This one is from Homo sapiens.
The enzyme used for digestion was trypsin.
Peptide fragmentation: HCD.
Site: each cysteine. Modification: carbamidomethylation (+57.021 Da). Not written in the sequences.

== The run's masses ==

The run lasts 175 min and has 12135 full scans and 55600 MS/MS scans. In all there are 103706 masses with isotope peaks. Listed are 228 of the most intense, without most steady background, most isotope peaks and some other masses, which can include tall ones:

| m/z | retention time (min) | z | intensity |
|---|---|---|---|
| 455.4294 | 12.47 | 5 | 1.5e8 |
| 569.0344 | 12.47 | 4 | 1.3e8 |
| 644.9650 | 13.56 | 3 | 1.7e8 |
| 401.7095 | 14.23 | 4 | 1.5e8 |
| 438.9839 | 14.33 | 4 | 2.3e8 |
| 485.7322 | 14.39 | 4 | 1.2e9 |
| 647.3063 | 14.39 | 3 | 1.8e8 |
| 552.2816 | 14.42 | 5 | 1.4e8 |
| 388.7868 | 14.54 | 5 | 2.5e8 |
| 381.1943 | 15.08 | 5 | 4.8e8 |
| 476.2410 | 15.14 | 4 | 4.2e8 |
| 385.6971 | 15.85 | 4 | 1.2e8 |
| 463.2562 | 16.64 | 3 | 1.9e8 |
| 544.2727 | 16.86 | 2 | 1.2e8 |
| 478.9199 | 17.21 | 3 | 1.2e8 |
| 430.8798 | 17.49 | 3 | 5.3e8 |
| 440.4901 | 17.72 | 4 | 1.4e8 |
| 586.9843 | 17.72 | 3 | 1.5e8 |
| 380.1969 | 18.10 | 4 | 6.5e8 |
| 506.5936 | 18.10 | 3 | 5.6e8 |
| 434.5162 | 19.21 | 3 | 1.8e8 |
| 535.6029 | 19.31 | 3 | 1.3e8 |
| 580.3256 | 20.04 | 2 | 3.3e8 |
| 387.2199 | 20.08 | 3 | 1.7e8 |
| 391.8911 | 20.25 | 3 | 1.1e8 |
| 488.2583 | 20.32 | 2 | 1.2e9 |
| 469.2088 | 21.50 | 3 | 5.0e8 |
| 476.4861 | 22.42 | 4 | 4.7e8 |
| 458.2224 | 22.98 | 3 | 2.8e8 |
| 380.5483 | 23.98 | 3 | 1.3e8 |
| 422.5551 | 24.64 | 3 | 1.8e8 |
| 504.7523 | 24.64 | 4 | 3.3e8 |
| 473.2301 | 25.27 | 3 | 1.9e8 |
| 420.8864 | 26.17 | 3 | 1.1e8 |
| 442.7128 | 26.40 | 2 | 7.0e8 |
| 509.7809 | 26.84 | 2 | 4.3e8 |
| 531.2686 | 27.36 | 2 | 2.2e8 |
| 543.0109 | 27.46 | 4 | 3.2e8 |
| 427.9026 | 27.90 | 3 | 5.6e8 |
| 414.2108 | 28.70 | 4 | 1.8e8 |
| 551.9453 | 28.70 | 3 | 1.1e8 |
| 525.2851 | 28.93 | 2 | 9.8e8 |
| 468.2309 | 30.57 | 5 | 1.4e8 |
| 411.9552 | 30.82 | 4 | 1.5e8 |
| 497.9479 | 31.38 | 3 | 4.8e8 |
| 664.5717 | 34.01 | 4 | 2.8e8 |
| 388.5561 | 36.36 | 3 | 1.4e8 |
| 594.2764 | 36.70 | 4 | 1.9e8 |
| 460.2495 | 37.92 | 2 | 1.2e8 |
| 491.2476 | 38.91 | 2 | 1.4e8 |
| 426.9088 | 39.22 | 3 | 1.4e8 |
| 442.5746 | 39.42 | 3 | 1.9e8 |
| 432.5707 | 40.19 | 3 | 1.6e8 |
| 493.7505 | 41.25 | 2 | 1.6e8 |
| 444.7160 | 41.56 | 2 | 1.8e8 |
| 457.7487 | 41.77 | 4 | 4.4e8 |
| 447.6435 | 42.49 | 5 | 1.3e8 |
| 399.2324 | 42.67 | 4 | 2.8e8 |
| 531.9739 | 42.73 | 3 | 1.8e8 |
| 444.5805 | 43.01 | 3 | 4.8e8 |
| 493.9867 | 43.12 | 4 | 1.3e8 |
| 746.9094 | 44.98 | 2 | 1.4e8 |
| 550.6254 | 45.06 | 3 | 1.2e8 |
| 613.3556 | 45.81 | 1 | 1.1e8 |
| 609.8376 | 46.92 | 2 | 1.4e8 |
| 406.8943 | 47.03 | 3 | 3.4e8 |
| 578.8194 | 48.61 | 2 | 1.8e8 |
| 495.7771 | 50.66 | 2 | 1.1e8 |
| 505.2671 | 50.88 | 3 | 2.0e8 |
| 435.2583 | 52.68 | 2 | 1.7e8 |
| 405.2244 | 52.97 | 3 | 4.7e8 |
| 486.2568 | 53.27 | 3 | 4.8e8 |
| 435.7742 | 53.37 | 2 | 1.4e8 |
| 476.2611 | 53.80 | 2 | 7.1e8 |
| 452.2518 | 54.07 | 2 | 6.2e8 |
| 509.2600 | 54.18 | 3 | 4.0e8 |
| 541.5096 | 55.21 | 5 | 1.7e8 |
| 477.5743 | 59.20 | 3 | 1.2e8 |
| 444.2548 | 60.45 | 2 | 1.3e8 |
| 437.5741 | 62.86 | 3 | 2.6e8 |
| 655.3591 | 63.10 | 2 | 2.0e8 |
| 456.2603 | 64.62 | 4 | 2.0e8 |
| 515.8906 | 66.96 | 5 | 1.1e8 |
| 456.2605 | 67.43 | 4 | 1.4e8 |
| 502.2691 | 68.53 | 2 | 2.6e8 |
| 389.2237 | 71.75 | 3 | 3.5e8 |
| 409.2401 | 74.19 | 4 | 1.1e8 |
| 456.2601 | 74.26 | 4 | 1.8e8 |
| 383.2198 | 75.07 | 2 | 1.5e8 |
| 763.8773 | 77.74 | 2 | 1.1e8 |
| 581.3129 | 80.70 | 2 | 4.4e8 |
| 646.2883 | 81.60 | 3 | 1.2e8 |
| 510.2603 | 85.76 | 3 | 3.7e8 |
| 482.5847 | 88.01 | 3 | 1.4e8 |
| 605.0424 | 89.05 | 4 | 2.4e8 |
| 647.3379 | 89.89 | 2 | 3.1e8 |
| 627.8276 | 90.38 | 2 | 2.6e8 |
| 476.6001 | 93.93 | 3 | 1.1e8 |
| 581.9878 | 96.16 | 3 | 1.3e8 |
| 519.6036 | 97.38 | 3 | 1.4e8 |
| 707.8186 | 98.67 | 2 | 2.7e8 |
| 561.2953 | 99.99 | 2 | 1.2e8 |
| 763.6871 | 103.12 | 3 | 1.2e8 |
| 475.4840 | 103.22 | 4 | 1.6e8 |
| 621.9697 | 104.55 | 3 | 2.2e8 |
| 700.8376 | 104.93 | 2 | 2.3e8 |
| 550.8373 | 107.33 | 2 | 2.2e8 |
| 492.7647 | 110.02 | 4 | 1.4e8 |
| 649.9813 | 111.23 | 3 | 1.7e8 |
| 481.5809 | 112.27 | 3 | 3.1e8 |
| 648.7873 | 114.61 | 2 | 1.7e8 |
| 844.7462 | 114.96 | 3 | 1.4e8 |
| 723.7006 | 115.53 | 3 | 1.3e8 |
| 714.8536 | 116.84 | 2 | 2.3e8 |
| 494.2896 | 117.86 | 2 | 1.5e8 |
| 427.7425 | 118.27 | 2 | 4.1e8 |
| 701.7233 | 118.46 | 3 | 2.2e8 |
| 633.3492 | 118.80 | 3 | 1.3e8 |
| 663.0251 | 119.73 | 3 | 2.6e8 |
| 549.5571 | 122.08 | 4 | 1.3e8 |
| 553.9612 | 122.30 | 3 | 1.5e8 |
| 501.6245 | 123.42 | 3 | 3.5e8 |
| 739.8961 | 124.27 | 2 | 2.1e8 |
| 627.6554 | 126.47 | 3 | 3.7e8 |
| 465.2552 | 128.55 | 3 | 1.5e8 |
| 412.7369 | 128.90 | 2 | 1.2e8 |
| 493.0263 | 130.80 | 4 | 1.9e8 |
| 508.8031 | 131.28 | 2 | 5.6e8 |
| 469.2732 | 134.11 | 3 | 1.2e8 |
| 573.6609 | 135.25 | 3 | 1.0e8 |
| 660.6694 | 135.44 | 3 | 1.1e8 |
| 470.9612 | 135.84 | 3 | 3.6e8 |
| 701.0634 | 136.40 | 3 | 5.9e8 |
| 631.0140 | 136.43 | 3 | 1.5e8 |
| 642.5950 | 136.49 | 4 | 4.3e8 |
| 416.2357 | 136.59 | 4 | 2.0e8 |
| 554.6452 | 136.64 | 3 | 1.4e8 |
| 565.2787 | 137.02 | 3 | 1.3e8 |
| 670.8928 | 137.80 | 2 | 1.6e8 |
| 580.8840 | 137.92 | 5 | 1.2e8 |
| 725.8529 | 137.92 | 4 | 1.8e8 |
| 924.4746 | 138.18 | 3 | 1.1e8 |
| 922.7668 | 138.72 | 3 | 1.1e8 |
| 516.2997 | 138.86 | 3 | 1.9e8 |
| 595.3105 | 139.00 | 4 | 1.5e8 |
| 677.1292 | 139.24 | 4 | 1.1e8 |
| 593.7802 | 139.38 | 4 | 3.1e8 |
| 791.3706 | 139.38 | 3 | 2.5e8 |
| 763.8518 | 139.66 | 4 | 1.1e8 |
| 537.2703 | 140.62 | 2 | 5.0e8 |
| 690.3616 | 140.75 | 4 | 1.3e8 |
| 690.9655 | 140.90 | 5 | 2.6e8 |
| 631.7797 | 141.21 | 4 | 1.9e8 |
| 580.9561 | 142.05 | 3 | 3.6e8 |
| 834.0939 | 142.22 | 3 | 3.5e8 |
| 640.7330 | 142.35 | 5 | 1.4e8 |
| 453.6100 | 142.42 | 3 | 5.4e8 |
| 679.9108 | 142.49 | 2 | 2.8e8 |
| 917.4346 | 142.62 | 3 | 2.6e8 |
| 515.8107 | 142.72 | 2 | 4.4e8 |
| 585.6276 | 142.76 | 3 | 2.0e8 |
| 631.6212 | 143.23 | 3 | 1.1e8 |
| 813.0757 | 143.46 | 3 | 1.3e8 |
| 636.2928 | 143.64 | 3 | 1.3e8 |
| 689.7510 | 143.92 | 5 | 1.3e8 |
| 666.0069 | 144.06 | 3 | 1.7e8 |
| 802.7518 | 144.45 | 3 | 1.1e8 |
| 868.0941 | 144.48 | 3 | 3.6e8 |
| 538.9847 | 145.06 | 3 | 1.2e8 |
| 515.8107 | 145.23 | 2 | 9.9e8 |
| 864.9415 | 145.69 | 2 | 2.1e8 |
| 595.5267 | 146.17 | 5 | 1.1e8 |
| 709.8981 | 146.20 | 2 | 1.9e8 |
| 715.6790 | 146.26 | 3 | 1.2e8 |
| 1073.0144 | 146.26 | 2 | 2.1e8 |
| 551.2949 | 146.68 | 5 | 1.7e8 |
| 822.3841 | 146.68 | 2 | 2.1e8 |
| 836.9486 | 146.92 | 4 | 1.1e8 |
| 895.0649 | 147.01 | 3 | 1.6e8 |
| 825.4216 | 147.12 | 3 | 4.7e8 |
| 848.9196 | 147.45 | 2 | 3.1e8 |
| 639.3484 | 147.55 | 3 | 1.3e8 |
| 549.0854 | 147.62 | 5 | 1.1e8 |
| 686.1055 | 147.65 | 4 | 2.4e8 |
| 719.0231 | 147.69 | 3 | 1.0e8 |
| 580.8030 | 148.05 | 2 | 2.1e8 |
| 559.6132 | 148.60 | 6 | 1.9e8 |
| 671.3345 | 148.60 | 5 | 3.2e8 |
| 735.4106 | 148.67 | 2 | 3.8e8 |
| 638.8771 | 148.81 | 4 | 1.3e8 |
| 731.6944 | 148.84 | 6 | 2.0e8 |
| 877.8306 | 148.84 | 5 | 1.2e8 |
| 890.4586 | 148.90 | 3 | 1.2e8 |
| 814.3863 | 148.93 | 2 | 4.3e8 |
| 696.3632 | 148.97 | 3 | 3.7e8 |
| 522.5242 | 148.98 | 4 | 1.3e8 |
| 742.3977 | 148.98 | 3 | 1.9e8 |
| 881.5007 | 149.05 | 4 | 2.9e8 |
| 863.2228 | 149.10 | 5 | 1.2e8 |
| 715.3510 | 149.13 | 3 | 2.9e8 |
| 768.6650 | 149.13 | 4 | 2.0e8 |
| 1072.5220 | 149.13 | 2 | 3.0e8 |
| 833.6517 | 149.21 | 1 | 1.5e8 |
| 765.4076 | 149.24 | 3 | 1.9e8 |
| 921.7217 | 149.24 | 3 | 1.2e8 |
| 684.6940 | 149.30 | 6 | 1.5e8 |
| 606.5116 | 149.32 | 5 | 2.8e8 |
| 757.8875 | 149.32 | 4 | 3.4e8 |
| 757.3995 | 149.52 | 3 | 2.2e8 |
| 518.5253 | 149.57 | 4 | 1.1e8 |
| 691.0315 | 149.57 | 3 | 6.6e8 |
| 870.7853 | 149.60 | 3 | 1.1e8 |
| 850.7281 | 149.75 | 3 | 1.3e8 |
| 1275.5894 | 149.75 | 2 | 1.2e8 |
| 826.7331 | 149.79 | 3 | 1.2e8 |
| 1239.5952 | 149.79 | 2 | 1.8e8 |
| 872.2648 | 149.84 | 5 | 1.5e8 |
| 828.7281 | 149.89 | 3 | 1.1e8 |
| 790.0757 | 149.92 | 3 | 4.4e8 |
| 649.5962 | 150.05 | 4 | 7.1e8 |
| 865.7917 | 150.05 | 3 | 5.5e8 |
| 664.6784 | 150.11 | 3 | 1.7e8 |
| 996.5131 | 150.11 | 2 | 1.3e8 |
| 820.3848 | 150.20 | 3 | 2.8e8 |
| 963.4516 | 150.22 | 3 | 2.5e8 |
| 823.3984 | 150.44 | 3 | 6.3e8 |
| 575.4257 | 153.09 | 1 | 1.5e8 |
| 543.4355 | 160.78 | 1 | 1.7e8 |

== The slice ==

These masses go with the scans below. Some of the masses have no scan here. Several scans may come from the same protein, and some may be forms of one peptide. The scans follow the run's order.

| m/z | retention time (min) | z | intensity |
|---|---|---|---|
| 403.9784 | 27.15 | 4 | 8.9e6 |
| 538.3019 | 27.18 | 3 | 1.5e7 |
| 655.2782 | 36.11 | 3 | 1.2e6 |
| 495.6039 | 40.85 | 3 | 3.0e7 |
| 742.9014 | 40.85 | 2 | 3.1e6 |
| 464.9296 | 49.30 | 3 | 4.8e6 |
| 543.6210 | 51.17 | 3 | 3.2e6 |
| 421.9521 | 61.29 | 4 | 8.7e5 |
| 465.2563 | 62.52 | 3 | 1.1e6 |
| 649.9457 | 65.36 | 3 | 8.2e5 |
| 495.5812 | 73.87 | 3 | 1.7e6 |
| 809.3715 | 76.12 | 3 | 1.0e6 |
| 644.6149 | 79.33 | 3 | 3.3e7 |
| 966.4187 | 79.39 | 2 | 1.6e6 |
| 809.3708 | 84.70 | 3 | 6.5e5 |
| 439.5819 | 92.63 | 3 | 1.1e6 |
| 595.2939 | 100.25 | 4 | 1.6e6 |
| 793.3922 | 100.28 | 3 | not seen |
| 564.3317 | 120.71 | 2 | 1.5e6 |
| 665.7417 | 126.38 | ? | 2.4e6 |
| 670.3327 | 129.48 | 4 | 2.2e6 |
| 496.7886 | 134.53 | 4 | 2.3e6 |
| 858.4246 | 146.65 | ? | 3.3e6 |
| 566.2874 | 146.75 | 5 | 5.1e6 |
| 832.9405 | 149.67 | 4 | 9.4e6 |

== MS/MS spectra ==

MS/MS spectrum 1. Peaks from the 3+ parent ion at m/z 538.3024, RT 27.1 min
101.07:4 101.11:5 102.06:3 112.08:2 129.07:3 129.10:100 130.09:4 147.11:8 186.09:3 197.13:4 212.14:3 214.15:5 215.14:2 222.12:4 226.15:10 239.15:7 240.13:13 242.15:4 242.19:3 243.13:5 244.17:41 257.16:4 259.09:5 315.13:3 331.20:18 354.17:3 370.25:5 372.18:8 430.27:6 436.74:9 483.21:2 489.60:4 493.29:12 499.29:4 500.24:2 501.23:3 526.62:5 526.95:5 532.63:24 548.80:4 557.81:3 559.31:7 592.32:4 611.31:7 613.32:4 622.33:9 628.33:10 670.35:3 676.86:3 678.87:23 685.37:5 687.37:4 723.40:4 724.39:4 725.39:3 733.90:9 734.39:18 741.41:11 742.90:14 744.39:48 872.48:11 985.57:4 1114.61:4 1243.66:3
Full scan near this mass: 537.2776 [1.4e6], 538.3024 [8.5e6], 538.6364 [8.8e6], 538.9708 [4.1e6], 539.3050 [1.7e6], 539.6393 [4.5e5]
Peak annotations: 101.07 (imm. Q), 101.11 (a1), 102.06 (imm. E), 129.10 (y1-H2O), 130.09 (y1-NH3), 147.11 (y1), 186.09 (internal GQ), 214.15 (internal QI-CO), 215.14 (internal IE-CO), 226.15 (y2-H2O), 239.15 (b2-H2O), 240.13 (b2-NH3), 242.15 (internal QI), 242.19 (internal LK), 243.13 (internal IE), 244.17 (y2), 257.16 (b2), 259.09 (internal EE), 315.13 (internal GQE), 331.20 (y3), 354.17 (internal IEE-H2O), 370.25 (b3), 372.18 (internal IEE), 430.27 (y4), 436.74 (y8 2+), 493.29 (y9 2+), 499.29 (b4), 500.24 (internal QIEE), 532.63 (precursor-NH3 3+), 548.80 (y10-H2O 2+), 557.81 (y10 2+), 559.31 (y5), 592.32 (b10 2+), 611.31 (b5-NH3), 613.32 (y11-H2O 2+), 622.33 (y11 2+), 628.33 (b5), 670.35 (y12-NH3 2+), 676.86 (b12-NH3 2+), 678.87 (y12 2+), 685.37 (b12 2+), 687.37 (y6), 723.40 (b6-H2O), 724.39 (b6-NH3), 725.39 (b13-NH3 2+), 733.90 (b13 2+), 734.39 (y13-NH3 2+), 741.41 (b6), 742.90 (y13 2+), 744.39 (y7), 872.48 (y8), 985.57 (y9), 1114.61 (y10), 1243.66 (y11)
Peptide call: KQIEELKGQEVSPK (prob. 99%)
Protein: Ubiquitin carboxyl-terminal hydrolase isozyme L1 (UCHL1, P09936)

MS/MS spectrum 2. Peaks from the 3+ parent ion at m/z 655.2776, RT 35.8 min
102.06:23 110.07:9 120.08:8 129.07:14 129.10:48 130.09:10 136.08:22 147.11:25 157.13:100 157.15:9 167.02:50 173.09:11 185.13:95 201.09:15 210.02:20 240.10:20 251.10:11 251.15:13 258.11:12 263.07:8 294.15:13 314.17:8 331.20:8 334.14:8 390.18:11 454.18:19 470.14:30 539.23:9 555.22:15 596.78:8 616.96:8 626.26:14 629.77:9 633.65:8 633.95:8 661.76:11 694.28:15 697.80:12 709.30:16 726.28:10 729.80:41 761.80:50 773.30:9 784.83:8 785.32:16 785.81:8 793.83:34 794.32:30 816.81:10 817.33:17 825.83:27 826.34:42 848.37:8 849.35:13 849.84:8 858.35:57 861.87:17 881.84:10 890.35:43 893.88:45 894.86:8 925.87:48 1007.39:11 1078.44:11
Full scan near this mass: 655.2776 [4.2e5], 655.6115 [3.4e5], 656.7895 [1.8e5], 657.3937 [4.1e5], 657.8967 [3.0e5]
Peak annotations: 102.06 (imm. E), 129.10 (y1-H2O), 130.09 (y1-NH3), 136.08 (imm. Y), 147.11 (y1), 157.13 (a2), 173.09 (internal AT), 185.13 (b2), 201.09 (internal AE), 240.10 (internal EQ-H2O), 258.11 (internal EQ), 263.07 (internal DM(ox)), 294.15 (y2), 314.17 (b3), 390.18 (y3-CH4SO), 454.18 (y3), 555.22 (y4), 626.26 (y5), 633.95 (precursor-CH4SO 3+), 661.76 (y10 2+), 694.28 (y11-CH4SO 2+), 709.30 (y6-CH4SO), 726.28 (y11 2+), 729.80 (y12-CH4SO 2+), 761.80 (y12 2+), 773.30 (y6), 793.83 (y13-CH4SO 2+), 825.83 (y13 2+), 858.35 (y14-CH4SO 2+), 881.84 (y14-NH3 2+), 890.35 (y14 2+), 925.87 (y15 2+)
Peptide call: LAEQAERYDDM(ox)ATCM(ox)K (prob. 99%)
Protein: 14-3-3 protein theta (YWHAQ, P27348)

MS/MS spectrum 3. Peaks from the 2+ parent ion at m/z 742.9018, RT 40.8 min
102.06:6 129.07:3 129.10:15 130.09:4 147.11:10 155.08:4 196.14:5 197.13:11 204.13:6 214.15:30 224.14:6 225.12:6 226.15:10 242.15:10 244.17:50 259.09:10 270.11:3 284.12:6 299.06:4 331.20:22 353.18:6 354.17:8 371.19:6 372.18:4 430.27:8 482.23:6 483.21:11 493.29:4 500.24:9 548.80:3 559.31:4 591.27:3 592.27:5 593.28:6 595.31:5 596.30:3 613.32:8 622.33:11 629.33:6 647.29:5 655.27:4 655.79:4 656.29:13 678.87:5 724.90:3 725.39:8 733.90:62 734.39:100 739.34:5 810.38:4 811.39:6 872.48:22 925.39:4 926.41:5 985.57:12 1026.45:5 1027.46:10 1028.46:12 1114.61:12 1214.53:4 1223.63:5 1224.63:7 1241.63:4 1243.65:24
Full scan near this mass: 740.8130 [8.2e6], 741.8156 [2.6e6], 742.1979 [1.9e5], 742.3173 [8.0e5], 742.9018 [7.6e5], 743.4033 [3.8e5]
Compared with scan 1, this peptide measures about 128.10 Da lighter. Recurring here: that scan's y5, y8, y9, y9 2+, y10, y11, y11 2+ and y12 2+. Shifted by that mass: that scan's b3 to 242.15 (b2 here), b4 to 371.19 (b3 here), b5 to 500.24 (b4 here), b6 to 613.32 (b5 here).
Peak annotations: 102.06 (imm. E), 129.10 (y1-H2O), 130.09 (y1-NH3), 147.11 (y1), 214.15 (a2), 224.14 (b2-H2O), 225.12 (b2-NH3), 226.15 (y2-H2O), 242.15 (b2), 244.17 (y2), 259.09 (internal EE), 331.20 (y3), 353.18 (b3-H2O), 354.17 (b3-NH3), 371.19 (b3), 372.18 (internal IEE), 430.27 (y4), 482.23 (b4-H2O), 483.21 (b4-NH3), 493.29 (y9 2+), 500.24 (b4), 548.80 (y10-H2O 2+), 559.31 (y5), 595.31 (b5-H2O), 596.30 (b5-NH3), 613.32 (b5), 622.33 (y11 2+), 678.87 (y12 2+), 733.90 (precursor-H2O 2+), 734.39 (precursor-NH3 2+), 872.48 (y8), 985.57 (y9), 1114.61 (y10), 1223.63 (b11-H2O), 1224.63 (b11-H2O isotope), 1241.63 (b11), 1243.65 (y11)
Peptide call: QIEELKGQEVSPK (prob. 99%)
Protein: Ubiquitin carboxyl-terminal hydrolase isozyme L1 (UCHL1, P09936)

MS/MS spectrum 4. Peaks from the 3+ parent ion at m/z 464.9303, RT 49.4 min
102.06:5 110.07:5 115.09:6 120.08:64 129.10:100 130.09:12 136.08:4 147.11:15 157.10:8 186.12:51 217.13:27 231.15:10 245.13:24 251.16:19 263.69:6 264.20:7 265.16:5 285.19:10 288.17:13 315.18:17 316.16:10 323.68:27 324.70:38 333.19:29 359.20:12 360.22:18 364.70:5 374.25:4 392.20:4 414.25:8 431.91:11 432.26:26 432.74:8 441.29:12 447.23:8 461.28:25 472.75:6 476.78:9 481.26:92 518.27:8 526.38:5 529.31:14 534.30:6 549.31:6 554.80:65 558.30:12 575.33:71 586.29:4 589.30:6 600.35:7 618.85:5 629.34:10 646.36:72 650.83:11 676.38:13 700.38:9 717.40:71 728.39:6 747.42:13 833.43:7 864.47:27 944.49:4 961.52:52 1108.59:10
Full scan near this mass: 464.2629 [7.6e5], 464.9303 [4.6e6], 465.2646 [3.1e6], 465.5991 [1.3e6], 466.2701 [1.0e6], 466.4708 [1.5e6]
Peak annotations: 120.08 (imm. F), 129.10 (a2), 130.09 (y1-NH3), 147.11 (y1), 157.10 (b2), 186.12 (internal GK), 217.13 (internal FP-CO), 245.13 (internal FP), 265.16 (b5 2+), 285.19 (b3), 288.17 (y5 2+), 323.68 (y6 2+), 333.19 (internal GKF), 359.20 (y7 2+), 374.25 (y3), 392.20 (internal FPF), 414.25 (b4-H2O), 431.91 (y12 3+), 432.26 (b4), 432.74 (y8 2+), 461.28 (y4), 472.75 (y9-NH3 2+), 481.26 (y9 2+), 529.31 (b5), 554.80 (y10 2+), 558.30 (y5-NH3), 575.33 (y5), 618.85 (y11 2+), 629.34 (y6-NH3), 646.36 (y6), 676.38 (b6), 700.38 (y7-NH3), 717.40 (y7), 747.42 (b7), 864.47 (y8), 944.49 (y9-NH3), 961.52 (y9), 1108.59 (y10)
Peptide call: VGKFPFAANSRAK (prob. 99%)
Protein: Dihydrolipoyl dehydrogenase, mitochondrial (DLD, P09622)

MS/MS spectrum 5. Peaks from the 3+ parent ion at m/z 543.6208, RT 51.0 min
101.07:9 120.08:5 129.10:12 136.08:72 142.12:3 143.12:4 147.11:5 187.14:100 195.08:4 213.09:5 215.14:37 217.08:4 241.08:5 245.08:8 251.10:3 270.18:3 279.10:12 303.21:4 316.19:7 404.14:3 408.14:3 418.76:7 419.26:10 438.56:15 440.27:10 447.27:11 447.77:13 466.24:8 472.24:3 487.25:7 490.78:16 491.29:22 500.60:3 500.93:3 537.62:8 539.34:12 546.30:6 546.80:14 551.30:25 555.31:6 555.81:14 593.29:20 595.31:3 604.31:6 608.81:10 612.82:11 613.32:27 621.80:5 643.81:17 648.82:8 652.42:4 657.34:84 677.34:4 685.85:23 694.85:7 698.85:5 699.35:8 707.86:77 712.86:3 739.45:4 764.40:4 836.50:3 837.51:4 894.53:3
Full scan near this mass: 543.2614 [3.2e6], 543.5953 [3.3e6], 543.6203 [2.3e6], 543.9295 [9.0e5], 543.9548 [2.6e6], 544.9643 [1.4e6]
Peak annotations: 101.07 (imm. Q), 129.10 (y1-H2O), 147.11 (y1), 187.14 (a2), 213.09 (internal PD), 215.14 (b2), 316.19 (b3), 438.56 (y10 3+), 472.24 (y11 3+), 537.62 (precursor-H2O 3+), 551.30 (y8 2+), 608.81 (y9 2+), 648.82 (y10-NH3 2+), 657.34 (y10 2+), 698.85 (y11-H2O 2+), 699.35 (y11-NH3 2+), 707.86 (y11 2+), 764.40 (y12 2+)
Peptide call: TLTPDQWARERQK (prob. 99%)
Protein: BolA-like protein 2 (BOLA2, Q9H3K6)

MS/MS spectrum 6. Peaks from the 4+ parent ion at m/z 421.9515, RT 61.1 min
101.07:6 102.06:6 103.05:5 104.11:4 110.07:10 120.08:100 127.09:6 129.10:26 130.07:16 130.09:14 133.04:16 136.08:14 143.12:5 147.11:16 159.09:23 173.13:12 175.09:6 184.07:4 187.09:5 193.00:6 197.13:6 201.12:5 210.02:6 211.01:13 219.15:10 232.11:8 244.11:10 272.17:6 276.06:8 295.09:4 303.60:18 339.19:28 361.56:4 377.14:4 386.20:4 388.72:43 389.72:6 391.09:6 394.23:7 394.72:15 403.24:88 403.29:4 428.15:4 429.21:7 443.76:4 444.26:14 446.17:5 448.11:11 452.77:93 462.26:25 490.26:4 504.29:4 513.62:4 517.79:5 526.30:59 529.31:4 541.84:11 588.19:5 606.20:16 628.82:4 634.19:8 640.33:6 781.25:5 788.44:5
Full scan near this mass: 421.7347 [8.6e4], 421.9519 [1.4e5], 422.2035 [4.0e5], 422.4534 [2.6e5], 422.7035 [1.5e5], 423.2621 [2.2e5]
Peak annotations: 120.08 (imm. F), 129.10 (y1-H2O), 130.09 (y1-NH3), 133.04 (a1), 147.11 (y1), 159.09 (imm. W), 272.17 (y4-NH3 2+), 276.06 (b2), 391.09 (b3), 394.23 (y7-H2O 2+), 394.72 (y7-NH3 2+), 403.24 (y7 2+), 443.76 (y8-H2O 2+), 444.26 (y8-NH3 2+), 448.11 (b4), 452.77 (y8 2+), 517.79 (y9-NH3 2+), 526.30 (y9 2+), 606.20 (a5), 634.19 (b5), 788.44 (y7-NH3)
Peptide call: CDDGWFVGTSRRTK (prob. 99%)
Protein: Sorbin and SH3 domain-containing protein 1 (SORBS1, Q9BX66) (or a close relative)

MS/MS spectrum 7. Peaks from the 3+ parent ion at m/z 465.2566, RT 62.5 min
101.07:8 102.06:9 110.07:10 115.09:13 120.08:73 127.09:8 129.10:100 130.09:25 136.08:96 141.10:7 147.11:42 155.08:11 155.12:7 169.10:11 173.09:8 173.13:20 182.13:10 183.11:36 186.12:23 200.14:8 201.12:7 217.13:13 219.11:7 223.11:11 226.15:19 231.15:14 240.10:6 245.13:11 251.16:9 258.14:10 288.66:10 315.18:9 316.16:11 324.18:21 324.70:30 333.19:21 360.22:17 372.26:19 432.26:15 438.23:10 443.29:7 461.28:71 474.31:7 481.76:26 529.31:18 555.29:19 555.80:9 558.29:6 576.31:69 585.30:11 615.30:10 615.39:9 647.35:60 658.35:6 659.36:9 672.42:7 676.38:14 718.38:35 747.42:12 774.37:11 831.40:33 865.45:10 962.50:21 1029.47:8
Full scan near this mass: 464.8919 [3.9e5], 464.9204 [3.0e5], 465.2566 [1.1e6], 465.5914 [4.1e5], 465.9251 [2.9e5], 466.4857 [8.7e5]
Against scan 4, the neutral mass is about 0.98 Da heavier. Recurring here: that scan's b4, b5, b6, b7, y1 and y4. Shifted by that mass, divided by the ion's charge: scan 4's y5 to 576.31, y5 2+ to 288.66, y6 to 647.35, y6 2+ to 324.18, y7 to 718.38.
Peak annotations: 120.08 (imm. F), 129.10 (a2), 130.09 (y1-NH3), 147.11 (y1), 186.12 (internal GK), 200.14 (y2-H2O), 201.12 (y2-NH3), 217.13 (internal FP-CO), 219.11 (internal FA), 231.15 (y4 2+), 245.13 (internal FP), 288.66 (y5 2+), 315.18 (internal SRA), 316.16 (internal PFA), 324.18 (y6 2+), 333.19 (internal GKF), 432.26 (b4), 461.28 (y4), 481.76 (y9 2+), 529.31 (b5), 555.29 (y10 2+), 576.31 (y5), 647.35 (y6), 659.36 (b6-NH3), 676.38 (b6), 718.38 (y7), 747.42 (b7), 865.45 (y8), 962.50 (y9)
Peptide call: VGKFPFAAN(deam)SRAK (prob. 99%)
Protein: Dihydrolipoyl dehydrogenase, mitochondrial (DLD, P09622)

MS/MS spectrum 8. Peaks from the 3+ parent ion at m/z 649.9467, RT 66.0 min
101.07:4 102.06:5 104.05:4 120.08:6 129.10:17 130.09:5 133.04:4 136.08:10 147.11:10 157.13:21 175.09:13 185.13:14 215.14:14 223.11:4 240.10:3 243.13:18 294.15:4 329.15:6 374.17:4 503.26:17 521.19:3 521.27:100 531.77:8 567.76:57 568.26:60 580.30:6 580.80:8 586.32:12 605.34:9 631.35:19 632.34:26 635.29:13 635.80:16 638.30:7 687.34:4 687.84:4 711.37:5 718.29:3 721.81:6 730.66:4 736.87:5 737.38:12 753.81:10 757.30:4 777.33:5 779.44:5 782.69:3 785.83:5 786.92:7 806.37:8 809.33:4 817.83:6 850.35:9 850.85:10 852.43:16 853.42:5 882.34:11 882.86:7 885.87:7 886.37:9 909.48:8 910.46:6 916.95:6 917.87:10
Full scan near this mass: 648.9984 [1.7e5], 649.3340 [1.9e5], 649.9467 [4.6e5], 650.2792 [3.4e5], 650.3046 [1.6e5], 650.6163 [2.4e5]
Against scan 2, the neutral mass is about 15.99 Da lighter. Shared peaks include scan 2's b2, y1 and y2. Shifted by that mass, divided by the ion's charge: that scan's y6 to 757.30, y11 2+ to 718.29, y12 2+ to 753.81, y13 2+ to 817.83, y14 2+ to 882.34.
Peak annotations: 101.07 (imm. Q), 102.06 (imm. E), 104.05 (imm. M), 129.10 (y1-H2O), 130.09 (y1-NH3), 133.04 (imm. C(cam)), 136.08 (imm. Y), 147.11 (y1), 157.13 (a2), 185.13 (b2), 294.15 (y2), 718.29 (y11 2+), 721.81 (y12-CH4SO 2+), 753.81 (y12 2+), 757.30 (y6), 785.83 (y13-CH4SO 2+), 809.33 (y13-NH3 2+), 817.83 (y13 2+), 850.35 (y14-CH4SO 2+), 850.85 (y14-CH4SO 2+ isotope), 882.34 (y14 2+), 885.87 (y15-CH4SO 2+), 886.37 (y15-CH4SO 2+ isotope), 917.87 (y15 2+)
Peptide call: LAEQAERYDDMATCM(ox)K (prob. 70%) or LAEQAERYDDM(ox)ATCMK (prob. 30%)
These differ only in where the modification sits.
Protein: 14-3-3 protein theta (YWHAQ, P27348)

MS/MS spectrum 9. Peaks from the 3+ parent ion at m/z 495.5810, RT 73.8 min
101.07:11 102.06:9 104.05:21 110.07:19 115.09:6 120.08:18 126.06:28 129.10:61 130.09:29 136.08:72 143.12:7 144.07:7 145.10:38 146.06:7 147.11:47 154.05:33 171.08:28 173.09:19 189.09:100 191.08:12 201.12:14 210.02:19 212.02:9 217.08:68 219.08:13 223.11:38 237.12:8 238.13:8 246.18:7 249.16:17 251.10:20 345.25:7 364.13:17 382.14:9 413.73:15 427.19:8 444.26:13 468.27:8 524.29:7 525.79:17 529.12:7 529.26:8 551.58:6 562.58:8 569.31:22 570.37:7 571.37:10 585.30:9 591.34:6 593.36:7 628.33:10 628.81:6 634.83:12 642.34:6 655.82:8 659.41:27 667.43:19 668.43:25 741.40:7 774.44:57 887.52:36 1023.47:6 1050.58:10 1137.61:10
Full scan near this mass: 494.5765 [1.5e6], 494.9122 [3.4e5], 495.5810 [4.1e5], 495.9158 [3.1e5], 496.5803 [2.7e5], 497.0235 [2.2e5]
Peak annotations: 102.06 (imm. E), 104.05 (imm. M), 129.10 (y1-H2O), 130.09 (y1-NH3), 136.08 (imm. Y), 147.11 (y1), 189.09 (a2), 191.08 (internal MS-CO), 217.08 (b2), 219.08 (internal MS), 223.11 (internal SY-CO), 246.18 (y2), 251.10 (internal SY), 345.25 (y3), 364.13 (internal MSY-H2O), 382.14 (internal MSY), 444.26 (y8 2+), 525.79 (y9 2+), 569.31 (y10 2+), 634.83 (y11 2+), 659.41 (y6), 774.44 (y7), 887.52 (y8), 1050.58 (y9), 1137.61 (y10)
Peptide call: SEMSYIDGEKVVK (prob. 99%)
Protein: Sorbin and SH3 domain-containing protein 1 (SORBS1, Q9BX66)

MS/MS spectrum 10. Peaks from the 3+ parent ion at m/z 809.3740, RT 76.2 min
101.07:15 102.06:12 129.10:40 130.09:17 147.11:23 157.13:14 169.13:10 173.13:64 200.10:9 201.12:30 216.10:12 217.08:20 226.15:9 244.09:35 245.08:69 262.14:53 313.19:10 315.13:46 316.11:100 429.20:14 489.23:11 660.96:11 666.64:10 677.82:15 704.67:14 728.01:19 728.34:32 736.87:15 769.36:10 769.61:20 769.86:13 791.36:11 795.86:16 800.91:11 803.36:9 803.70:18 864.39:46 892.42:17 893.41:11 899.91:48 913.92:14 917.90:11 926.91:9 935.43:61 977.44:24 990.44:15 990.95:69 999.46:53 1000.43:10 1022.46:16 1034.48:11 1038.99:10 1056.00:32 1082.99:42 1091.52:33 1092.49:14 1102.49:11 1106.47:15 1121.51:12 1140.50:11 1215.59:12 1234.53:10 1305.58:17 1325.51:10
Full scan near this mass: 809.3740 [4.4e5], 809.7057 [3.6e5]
Peak annotations: 101.07 (imm. Q), 102.06 (imm. E), 129.10 (y1-H2O), 130.09 (y1-NH3), 147.11 (y1), 200.10 (internal QA), 217.08 (a2), 245.08 (b2), 262.14 (y2), 313.19 (internal AIQ), 315.13 (internal QEG), 316.11 (b3), 429.20 (b4), 489.23 (y8 2+), 728.01 (y20 3+), 728.34 (y20 3+ isotope), 795.86 (y14 2+), 803.36 (precursor-H2O 3+), 803.70 (precursor-NH3 3+), 864.39 (y15 2+), 899.91 (y16 2+), 926.91 (y17-NH3 2+), 935.43 (y17 2+), 977.44 (y8), 990.44 (y18-H2O 2+), 990.95 (y18-NH3 2+), 999.46 (y18 2+), 1022.46 (b10), 1056.00 (y19 2+), 1082.99 (b20 2+), 1091.52 (y20 2+), 1106.47 (y9), 1121.51 (b11), 1140.50 (b21 2+), 1234.53 (y10), 1305.58 (y11)
Peptide call: N(deam)EAIQAAHDAVAQEGQCRVDDK (prob. 98%)
Protein: Ubiquitin carboxyl-terminal hydrolase isozyme L1 (UCHL1, P09936)

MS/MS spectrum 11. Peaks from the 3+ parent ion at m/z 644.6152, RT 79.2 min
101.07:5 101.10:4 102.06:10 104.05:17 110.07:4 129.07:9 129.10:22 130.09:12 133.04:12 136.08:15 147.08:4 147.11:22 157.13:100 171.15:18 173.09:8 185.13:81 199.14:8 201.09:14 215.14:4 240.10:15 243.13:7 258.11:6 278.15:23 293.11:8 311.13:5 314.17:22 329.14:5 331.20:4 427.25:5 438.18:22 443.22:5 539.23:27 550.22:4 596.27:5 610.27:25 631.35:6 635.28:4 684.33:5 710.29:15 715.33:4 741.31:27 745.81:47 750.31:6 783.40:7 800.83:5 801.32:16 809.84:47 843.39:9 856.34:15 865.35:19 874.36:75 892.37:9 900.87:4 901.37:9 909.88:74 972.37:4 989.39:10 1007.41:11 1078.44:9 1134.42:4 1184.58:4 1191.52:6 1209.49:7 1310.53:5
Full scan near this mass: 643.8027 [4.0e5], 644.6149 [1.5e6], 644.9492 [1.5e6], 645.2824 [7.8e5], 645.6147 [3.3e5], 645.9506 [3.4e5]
Compared with scan 2, this peptide measures about 31.99 Da lighter. Recurring here: scan 2's b2, b3 and y1. Shifted by that mass, divided by the ion's charge: scan 2's y6 to 741.31, y11 2+ to 710.29, y12 2+ to 745.81, y13 2+ to 809.84, y14 2+ to 874.36.
Peak annotations: 101.07 (imm. Q), 102.06 (imm. E), 104.05 (imm. M), 129.10 (y1-H2O), 130.09 (y1-NH3), 133.04 (imm. C(cam)), 136.08 (imm. Y), 147.11 (y1), 157.13 (a2), 173.09 (internal AT), 185.13 (b2), 201.09 (internal AE), 240.10 (internal EQ-H2O), 258.11 (internal EQ), 278.15 (y2), 311.13 (internal AEQ-H2O), 314.17 (b3), 329.14 (internal AEQ), 438.18 (y3), 539.23 (y4), 550.22 (internal RYDD), 610.27 (y5), 710.29 (y11 2+), 741.31 (y6), 745.81 (y12 2+), 800.83 (y13-H2O 2+), 801.32 (y13-NH3 2+), 809.84 (y13 2+), 856.34 (y7), 865.35 (y14-H2O 2+), 874.36 (y14 2+), 900.87 (y15-H2O 2+), 901.37 (y15-NH3 2+), 909.88 (y15 2+), 1134.42 (y9), 1191.52 (b10)
Peptide call: LAEQAERYDDMATCMK (prob. 99%)
Protein: 14-3-3 protein theta (YWHAQ, P27348)

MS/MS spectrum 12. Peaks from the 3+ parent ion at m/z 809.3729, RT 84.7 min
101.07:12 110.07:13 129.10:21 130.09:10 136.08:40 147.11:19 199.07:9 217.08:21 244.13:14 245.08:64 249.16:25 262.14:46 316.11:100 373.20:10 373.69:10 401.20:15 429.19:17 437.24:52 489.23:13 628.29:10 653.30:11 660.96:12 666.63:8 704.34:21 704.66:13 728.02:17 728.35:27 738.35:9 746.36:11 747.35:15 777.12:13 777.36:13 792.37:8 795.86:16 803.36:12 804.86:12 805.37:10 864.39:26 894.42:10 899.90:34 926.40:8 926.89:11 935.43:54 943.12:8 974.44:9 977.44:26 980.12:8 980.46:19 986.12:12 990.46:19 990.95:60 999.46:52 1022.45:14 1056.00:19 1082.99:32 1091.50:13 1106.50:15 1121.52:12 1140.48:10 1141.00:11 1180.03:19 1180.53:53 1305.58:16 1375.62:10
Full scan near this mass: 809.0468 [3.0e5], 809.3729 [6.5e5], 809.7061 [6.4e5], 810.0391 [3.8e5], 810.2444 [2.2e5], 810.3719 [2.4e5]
The same precursor as scan 10, but 9 min later. Recurring here: that scan's y11, y14 2+, y15 2+, y16 2+, y17 2+, y18 2+, y19 2+ and y20 3+.
Peak annotations: 101.07 (imm. Q), 110.07 (imm. H), 129.10 (y1-H2O), 130.09 (y1-NH3), 147.11 (y1), 217.08 (a2), 244.13 (y2-H2O), 245.08 (b2), 262.14 (y2), 316.11 (b3), 401.20 (a4), 429.19 (b4), 489.23 (y8 2+), 628.29 (b6), 653.30 (y11 2+), 704.34 (y19 3+), 728.02 (y20 3+), 728.35 (y20 3+ isotope), 738.35 (y13 2+), 792.37 (y6), 795.86 (y14 2+), 803.36 (precursor-H2O 3+), 864.39 (y15 2+), 899.90 (y16 2+), 935.43 (y17 2+), 977.44 (y8), 990.46 (y18-H2O 2+), 990.95 (y18-NH3 2+), 999.46 (y18 2+), 1022.45 (b10), 1056.00 (y19 2+), 1082.99 (b20 2+), 1106.50 (y9), 1121.52 (b11), 1305.58 (y11)
Peptide call: N(deam)EAIQAAHDAVAQEGQCRVDDK (prob. 98%)
Protein: Ubiquitin carboxyl-terminal hydrolase isozyme L1 (UCHL1, P09936)

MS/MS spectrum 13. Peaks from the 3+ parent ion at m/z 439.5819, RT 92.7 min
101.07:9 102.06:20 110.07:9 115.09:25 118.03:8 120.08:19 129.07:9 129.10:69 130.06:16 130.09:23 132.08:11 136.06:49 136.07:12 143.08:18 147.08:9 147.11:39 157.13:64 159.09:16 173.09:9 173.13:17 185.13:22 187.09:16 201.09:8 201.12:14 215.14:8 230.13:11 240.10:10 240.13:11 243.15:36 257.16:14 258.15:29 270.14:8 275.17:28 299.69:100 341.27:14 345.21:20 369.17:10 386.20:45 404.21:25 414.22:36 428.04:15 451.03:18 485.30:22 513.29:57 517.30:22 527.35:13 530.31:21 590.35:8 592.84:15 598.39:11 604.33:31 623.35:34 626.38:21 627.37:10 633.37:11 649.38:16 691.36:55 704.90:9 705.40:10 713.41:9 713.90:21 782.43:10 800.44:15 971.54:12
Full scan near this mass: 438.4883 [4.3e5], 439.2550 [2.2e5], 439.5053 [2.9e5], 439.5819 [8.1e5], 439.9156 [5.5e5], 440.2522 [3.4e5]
Peak annotations: 101.07 (imm. Q), 102.06 (imm. E), 129.10 (y1-H2O), 130.09 (y1-NH3), 147.11 (y1), 159.09 (imm. W), 230.13 (a2), 257.16 (y2-H2O), 258.15 (y2-NH3), 275.17 (y2), 386.20 (y3-H2O), 404.21 (y3), 414.22 (b3), 485.30 (a4), 513.29 (b4), 517.30 (y4), 530.31 (y9 2+), 598.39 (a5), 604.33 (y5), 623.35 (y10 2+), 626.38 (b5), 691.36 (y6), 713.41 (b6), 782.43 (b7-H2O), 800.44 (b7)
Peptide call: AWRVISSIEQK (prob. 90%) or AWRVLSSIEQK (prob. 10%)
The sequence fits with Ile and with Leu.
Protein: 14-3-3 protein theta (YWHAQ, P27348) (or a close relative)

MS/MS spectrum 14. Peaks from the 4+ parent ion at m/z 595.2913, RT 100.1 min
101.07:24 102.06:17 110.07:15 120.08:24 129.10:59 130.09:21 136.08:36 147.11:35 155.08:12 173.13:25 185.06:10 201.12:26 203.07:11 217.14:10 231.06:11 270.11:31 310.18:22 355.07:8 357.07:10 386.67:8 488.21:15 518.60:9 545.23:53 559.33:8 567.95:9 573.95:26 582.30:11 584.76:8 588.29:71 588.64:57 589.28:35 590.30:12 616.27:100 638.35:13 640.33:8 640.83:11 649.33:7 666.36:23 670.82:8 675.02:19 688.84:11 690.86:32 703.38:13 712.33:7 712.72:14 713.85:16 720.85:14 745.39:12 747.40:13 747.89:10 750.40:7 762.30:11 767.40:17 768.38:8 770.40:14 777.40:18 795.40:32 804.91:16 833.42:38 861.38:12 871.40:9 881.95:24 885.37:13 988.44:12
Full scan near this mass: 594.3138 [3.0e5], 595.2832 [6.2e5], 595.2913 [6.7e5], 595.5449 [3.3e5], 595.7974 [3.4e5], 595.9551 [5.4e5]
Peak annotations: 101.07 (imm. Q), 102.06 (imm. E), 129.10 (y1-H2O), 130.09 (y1-NH3), 136.08 (imm. Y), 147.11 (y1), 270.11 (internal PGD), 310.18 (y2), 488.21 (b4), 545.23 (b5), 584.76 (b12-H2O 2+), 616.27 (b6), 690.86 (y11 2+), 747.40 (y12 2+), 804.91 (y13 2+), 833.42 (y14 2+), 881.95 (y15 2+), 885.37 (b9)
Peptide call: RESDGAPGDLTSLENERQIYK (prob. 90%)
Protein: Sorbin and SH3 domain-containing protein 1 (SORBS1, Q9BX66)

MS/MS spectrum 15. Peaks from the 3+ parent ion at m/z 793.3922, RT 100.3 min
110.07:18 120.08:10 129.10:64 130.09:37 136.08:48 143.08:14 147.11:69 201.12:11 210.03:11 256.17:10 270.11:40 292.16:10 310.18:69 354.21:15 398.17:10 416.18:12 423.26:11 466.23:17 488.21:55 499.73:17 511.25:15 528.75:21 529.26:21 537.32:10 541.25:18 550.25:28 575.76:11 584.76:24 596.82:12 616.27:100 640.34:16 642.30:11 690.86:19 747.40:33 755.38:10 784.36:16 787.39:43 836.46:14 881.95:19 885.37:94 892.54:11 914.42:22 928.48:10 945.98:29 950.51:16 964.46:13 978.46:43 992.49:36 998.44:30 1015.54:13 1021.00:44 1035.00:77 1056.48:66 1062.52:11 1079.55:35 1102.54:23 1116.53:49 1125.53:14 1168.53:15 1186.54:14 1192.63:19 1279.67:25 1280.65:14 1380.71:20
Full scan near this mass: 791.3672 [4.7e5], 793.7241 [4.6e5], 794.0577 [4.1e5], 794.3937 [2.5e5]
Same neutral mass as scan 14, at another charge and at about the same time. Shared peaks include that scan's b4, b6, b9, y1, y2, y11 2+, y12 2+ and y15 2+.
Peak annotations: 129.10 (y1-H2O), 130.09 (y1-NH3), 136.08 (imm. Y), 147.11 (y1), 201.12 (internal SL), 270.11 (internal PGD), 292.16 (y2-H2O), 310.18 (y2), 354.21 (y5 2+), 423.26 (y3), 488.21 (b4), 499.73 (b10 2+), 541.25 (b11-H2O 2+), 550.25 (b11 2+), 584.76 (b12-H2O 2+), 596.82 (y9 2+), 616.27 (b6), 640.34 (y10 2+), 690.86 (y11 2+), 747.40 (y12 2+), 787.39 (precursor-H2O 3+), 836.46 (y6), 881.95 (y15 2+), 885.37 (b9), 914.42 (b17 2+), 945.98 (y17 2+), 950.51 (y7), 978.46 (b18 2+), 998.44 (b10), 1035.00 (b19 2+), 1062.52 (y8-NH3), 1079.55 (y8), 1102.54 (y20-H2O 2+), 1116.53 (b20 2+), 1168.53 (b12-H2O), 1186.54 (b12), 1192.63 (y9), 1279.67 (y10), 1380.71 (y11)
Peptide call: RESDGAPGDLTSLENERQIYK (prob. 99%)
Protein: Sorbin and SH3 domain-containing protein 1 (SORBS1, Q9BX66)

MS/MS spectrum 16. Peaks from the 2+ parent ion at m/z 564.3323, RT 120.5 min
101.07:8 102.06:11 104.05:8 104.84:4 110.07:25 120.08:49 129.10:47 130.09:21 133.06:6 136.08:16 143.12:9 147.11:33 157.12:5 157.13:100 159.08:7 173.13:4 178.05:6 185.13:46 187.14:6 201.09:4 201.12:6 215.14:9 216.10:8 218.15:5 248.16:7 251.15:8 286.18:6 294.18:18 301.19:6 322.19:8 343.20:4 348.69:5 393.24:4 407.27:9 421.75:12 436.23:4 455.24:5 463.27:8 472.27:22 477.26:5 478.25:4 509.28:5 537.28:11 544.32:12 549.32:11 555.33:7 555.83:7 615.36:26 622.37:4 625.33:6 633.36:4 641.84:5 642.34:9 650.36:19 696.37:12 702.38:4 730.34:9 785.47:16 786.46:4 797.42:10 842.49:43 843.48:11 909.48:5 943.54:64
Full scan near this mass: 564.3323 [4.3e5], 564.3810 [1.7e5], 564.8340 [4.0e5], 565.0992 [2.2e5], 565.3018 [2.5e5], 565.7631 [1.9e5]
Peak annotations: 110.07 (imm. H), 120.08 (imm. F), 129.10 (y1-H2O), 130.09 (y1-NH3), 147.11 (y1), 157.13 (a2), 159.08 (internal TG), 185.13 (b2), 187.14 (internal LT-CO), 215.14 (internal LT), 216.10 (internal TGG), 251.15 (internal HL), 286.18 (b3), 294.18 (y2), 322.19 (internal IAH), 343.20 (b4), 393.24 (y7 2+), 407.27 (y3), 421.75 (y8 2+), 463.27 (y9-H2O 2+), 472.27 (y9 2+), 544.32 (y4), 555.33 (precursor-H2O 2+), 555.83 (precursor-H2O 2+ isotope), 615.36 (y5), 785.47 (y7), 842.49 (y8), 943.54 (y9)
Peptide call: ALTGGIAHLFK (prob. 99%)
Protein: Dihydrolipoyl dehydrogenase, mitochondrial (DLD, P09622)

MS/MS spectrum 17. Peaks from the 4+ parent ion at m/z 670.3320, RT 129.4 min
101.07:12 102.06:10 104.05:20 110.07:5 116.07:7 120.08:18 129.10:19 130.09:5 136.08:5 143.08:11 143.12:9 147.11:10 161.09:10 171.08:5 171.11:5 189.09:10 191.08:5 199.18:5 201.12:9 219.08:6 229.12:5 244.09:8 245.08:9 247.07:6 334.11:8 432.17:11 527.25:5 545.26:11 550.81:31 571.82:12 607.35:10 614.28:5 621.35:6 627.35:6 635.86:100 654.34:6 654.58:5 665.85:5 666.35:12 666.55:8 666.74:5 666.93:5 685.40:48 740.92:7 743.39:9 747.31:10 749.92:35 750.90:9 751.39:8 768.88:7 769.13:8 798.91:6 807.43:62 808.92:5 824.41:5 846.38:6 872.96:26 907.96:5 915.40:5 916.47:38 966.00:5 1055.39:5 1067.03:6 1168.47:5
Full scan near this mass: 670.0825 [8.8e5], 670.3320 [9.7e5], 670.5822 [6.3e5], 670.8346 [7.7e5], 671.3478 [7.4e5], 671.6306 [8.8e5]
Peak annotations: 101.07 (imm. Q), 102.06 (imm. E), 104.05 (imm. M), 129.10 (y1-H2O), 130.09 (y1-NH3), 143.12 (internal GI-CO), 147.11 (y1), 161.09 (a2), 171.08 (b2-H2O), 171.11 (internal GI), 189.09 (b2), 191.08 (internal SM-CO), 201.12 (internal LS), 219.08 (internal SM), 229.12 (internal DL), 244.09 (internal QD), 245.08 (internal DE), 247.07 (internal MD), 334.11 (internal SMD), 432.17 (b4), 527.25 (b5-H2O), 545.26 (b5), 550.81 (y9 2+), 607.35 (y10 2+), 614.28 (b6-H2O), 627.35 (y11-NH3 2+), 635.86 (y11 2+), 685.40 (y12 2+), 740.92 (y13-H2O 2+), 747.31 (b7), 749.92 (y13 2+), 798.91 (y14-NH3 2+), 807.43 (y14 2+), 846.38 (b8), 872.96 (y15 2+), 907.96 (y16-NH3 2+), 915.40 (b9-H2O), 916.47 (y16 2+), 966.00 (y17 2+), 1067.03 (y19 2+)
Peptide call: STQDLSDVSMDEVGIPLRNTERSK isolated at M+1 (prob. 99%)
Protein: Sorbin and SH3 domain-containing protein 1 (SORBS1, Q9BX66)

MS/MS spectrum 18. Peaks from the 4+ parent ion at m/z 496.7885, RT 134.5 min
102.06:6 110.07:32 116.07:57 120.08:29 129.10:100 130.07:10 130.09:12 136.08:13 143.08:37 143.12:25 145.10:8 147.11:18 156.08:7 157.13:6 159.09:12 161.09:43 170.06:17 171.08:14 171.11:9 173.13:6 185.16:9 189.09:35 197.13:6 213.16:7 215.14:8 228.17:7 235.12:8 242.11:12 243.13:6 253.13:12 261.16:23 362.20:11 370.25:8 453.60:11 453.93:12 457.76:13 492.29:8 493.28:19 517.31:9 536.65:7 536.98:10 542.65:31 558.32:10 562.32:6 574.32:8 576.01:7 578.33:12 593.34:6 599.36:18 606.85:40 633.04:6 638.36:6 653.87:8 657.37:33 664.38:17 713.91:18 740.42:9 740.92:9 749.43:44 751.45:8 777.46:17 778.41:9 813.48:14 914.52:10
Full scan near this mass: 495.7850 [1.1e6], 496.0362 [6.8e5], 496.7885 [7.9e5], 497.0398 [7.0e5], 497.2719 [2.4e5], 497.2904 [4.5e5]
Peak annotations: 110.07 (imm. H), 120.08 (imm. F), 129.10 (y1-H2O), 130.09 (y1-NH3), 143.12 (internal AV-CO), 147.11 (y1), 161.09 (a2), 171.08 (b2-H2O), 171.11 (internal AV), 189.09 (b2), 197.13 (internal LT-H2O), 215.14 (internal LT), 228.17 (internal VK), 242.11 (b3-H2O), 261.16 (y2), 370.25 (internal AVKA), 457.76 (y7 2+), 492.29 (precursor-H2O 4+), 493.28 (y8 2+), 517.31 (y4), 542.65 (y15 3+), 558.32 (b6), 578.33 (y10 2+), 599.36 (y17 3+), 606.85 (y11 2+), 633.04 (y18 3+), 657.37 (y12 2+), 664.38 (y5), 713.91 (y13 2+), 740.42 (y14-H2O 2+), 740.92 (y14-NH3 2+), 749.43 (y14 2+), 777.46 (y6), 813.48 (y15 2+), 914.52 (y7)
Peptide call: STAVKALTGGIAHLFKQNK (prob. 99%)
Protein: Dihydrolipoyl dehydrogenase, mitochondrial (DLD, P09622)

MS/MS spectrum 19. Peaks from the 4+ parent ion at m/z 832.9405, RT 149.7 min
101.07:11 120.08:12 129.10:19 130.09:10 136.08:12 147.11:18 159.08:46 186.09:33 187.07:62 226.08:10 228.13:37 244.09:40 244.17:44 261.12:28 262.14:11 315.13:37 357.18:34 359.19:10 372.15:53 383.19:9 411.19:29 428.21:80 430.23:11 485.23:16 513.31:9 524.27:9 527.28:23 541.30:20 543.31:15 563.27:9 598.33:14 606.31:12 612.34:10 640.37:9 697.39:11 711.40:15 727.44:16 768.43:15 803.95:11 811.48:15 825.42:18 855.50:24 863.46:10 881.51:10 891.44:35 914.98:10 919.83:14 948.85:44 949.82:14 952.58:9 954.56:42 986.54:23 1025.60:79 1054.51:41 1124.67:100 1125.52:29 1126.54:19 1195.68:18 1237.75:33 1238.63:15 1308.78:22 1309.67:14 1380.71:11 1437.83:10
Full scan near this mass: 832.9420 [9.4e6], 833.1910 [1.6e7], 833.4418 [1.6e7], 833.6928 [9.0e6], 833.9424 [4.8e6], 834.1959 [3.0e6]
Peak annotations: 101.07 (imm. Q), 129.10 (y1-H2O), 130.09 (y1-NH3), 136.08 (imm. Y), 147.11 (y1), 159.08 (a2), 187.07 (b2), 226.08 (b3-H2O), 244.09 (b3), 262.14 (y2), 357.18 (internal INE), 372.15 (b4), 485.23 (b5), 563.27 (y10 2+), 606.31 (y5), 825.42 (y16 2+), 891.44 (y8), 919.83 (y26 3+), 948.85 (y27 3+), 986.54 (y28 3+), 1054.51 (y9), 1238.63 (y11), 1309.67 (y12), 1380.71 (y13)
Peptide call: DAGQISGLNVLRVINEPTAAALAYGLDKSEDK (prob. 90%)
Protein: Stress-70 protein, mitochondrial (HSPA9, P38646)

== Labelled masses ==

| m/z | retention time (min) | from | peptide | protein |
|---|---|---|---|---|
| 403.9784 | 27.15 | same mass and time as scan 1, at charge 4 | KQIEELKGQEVSPK | UCHL1 |
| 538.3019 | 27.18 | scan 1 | KQIEELKGQEVSPK | UCHL1 |
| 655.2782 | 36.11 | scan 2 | LAEQAERYDDM(ox)ATCM(ox)K | YWHAQ |
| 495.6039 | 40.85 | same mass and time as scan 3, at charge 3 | QIEELKGQEVSPK | UCHL1 |
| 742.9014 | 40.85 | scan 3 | QIEELKGQEVSPK | UCHL1 |
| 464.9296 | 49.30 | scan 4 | VGKFPFAANSRAK | DLD |
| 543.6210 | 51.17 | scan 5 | TLTPDQWARERQK | BOLA2 |
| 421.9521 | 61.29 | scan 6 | CDDGWFVGTSRRTK | SORBS1 (or a close relative) |
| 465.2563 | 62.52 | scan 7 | VGKFPFAAN(deam)SRAK | DLD |
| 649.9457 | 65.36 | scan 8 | LAEQAERYDDMATCM(ox)K (site uncertain) | YWHAQ |
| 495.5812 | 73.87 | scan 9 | SEMSYIDGEKVVK | SORBS1 |
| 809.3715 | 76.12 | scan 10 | N(deam)EAIQAAHDAVAQEGQCRVDDK | UCHL1 |
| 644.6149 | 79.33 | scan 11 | LAEQAERYDDMATCMK | YWHAQ |
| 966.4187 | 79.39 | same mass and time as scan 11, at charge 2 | LAEQAERYDDMATCMK | YWHAQ |
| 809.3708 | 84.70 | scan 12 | N(deam)EAIQAAHDAVAQEGQCRVDDK | UCHL1 |
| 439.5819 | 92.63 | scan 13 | AWRVISSIEQK | YWHAQ (or a close relative) |
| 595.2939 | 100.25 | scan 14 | RESDGAPGDLTSLENERQIYK | SORBS1 |
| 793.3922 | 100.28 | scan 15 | RESDGAPGDLTSLENERQIYK | SORBS1 |
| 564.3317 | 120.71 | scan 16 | ALTGGIAHLFK | DLD |
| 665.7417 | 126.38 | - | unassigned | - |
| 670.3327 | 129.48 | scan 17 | STQDLSDVSMDEVGIPLRNTERSK isolated at M+1 | SORBS1 |
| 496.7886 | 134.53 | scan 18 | STAVKALTGGIAHLFKQNK | DLD |
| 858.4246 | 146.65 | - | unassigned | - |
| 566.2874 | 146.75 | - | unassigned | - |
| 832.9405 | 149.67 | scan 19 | DAGQISGLNVLRVINEPTAAALAYGLDKSEDK | HSPA9 |

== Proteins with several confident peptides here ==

- Scans 1, 3, 10 and 12: 3 peptides of Ubiquitin carboxyl-terminal hydrolase isozyme L1 (UCHL1, P09936). These scans cover residues 65-78 and 136-157 of its 223 residues.
- Scans 2, 8, 11 and 13: 2 peptides of 14-3-3 protein theta (YWHAQ, P27348). These scans cover residues 12-27 and 58-68 of its 245 residues. 1 of the peptides could also come from a close relative.
- Scans 4, 7, 16 and 18: 3 peptides of Dihydrolipoyl dehydrogenase, mitochondrial (DLD, P09622). These scans cover residues 128-146 and 418-430 of its 509 residues.
- Scans 6, 9, 14, 15 and 17: 4 peptides of Sorbin and SH3 domain-containing protein 1 (SORBS1, Q9BX66). These scans cover residues 369-392, 481-493, 663-683 and 1264-1277 of its 1292 residues. 1 of the peptides could also come from a close relative.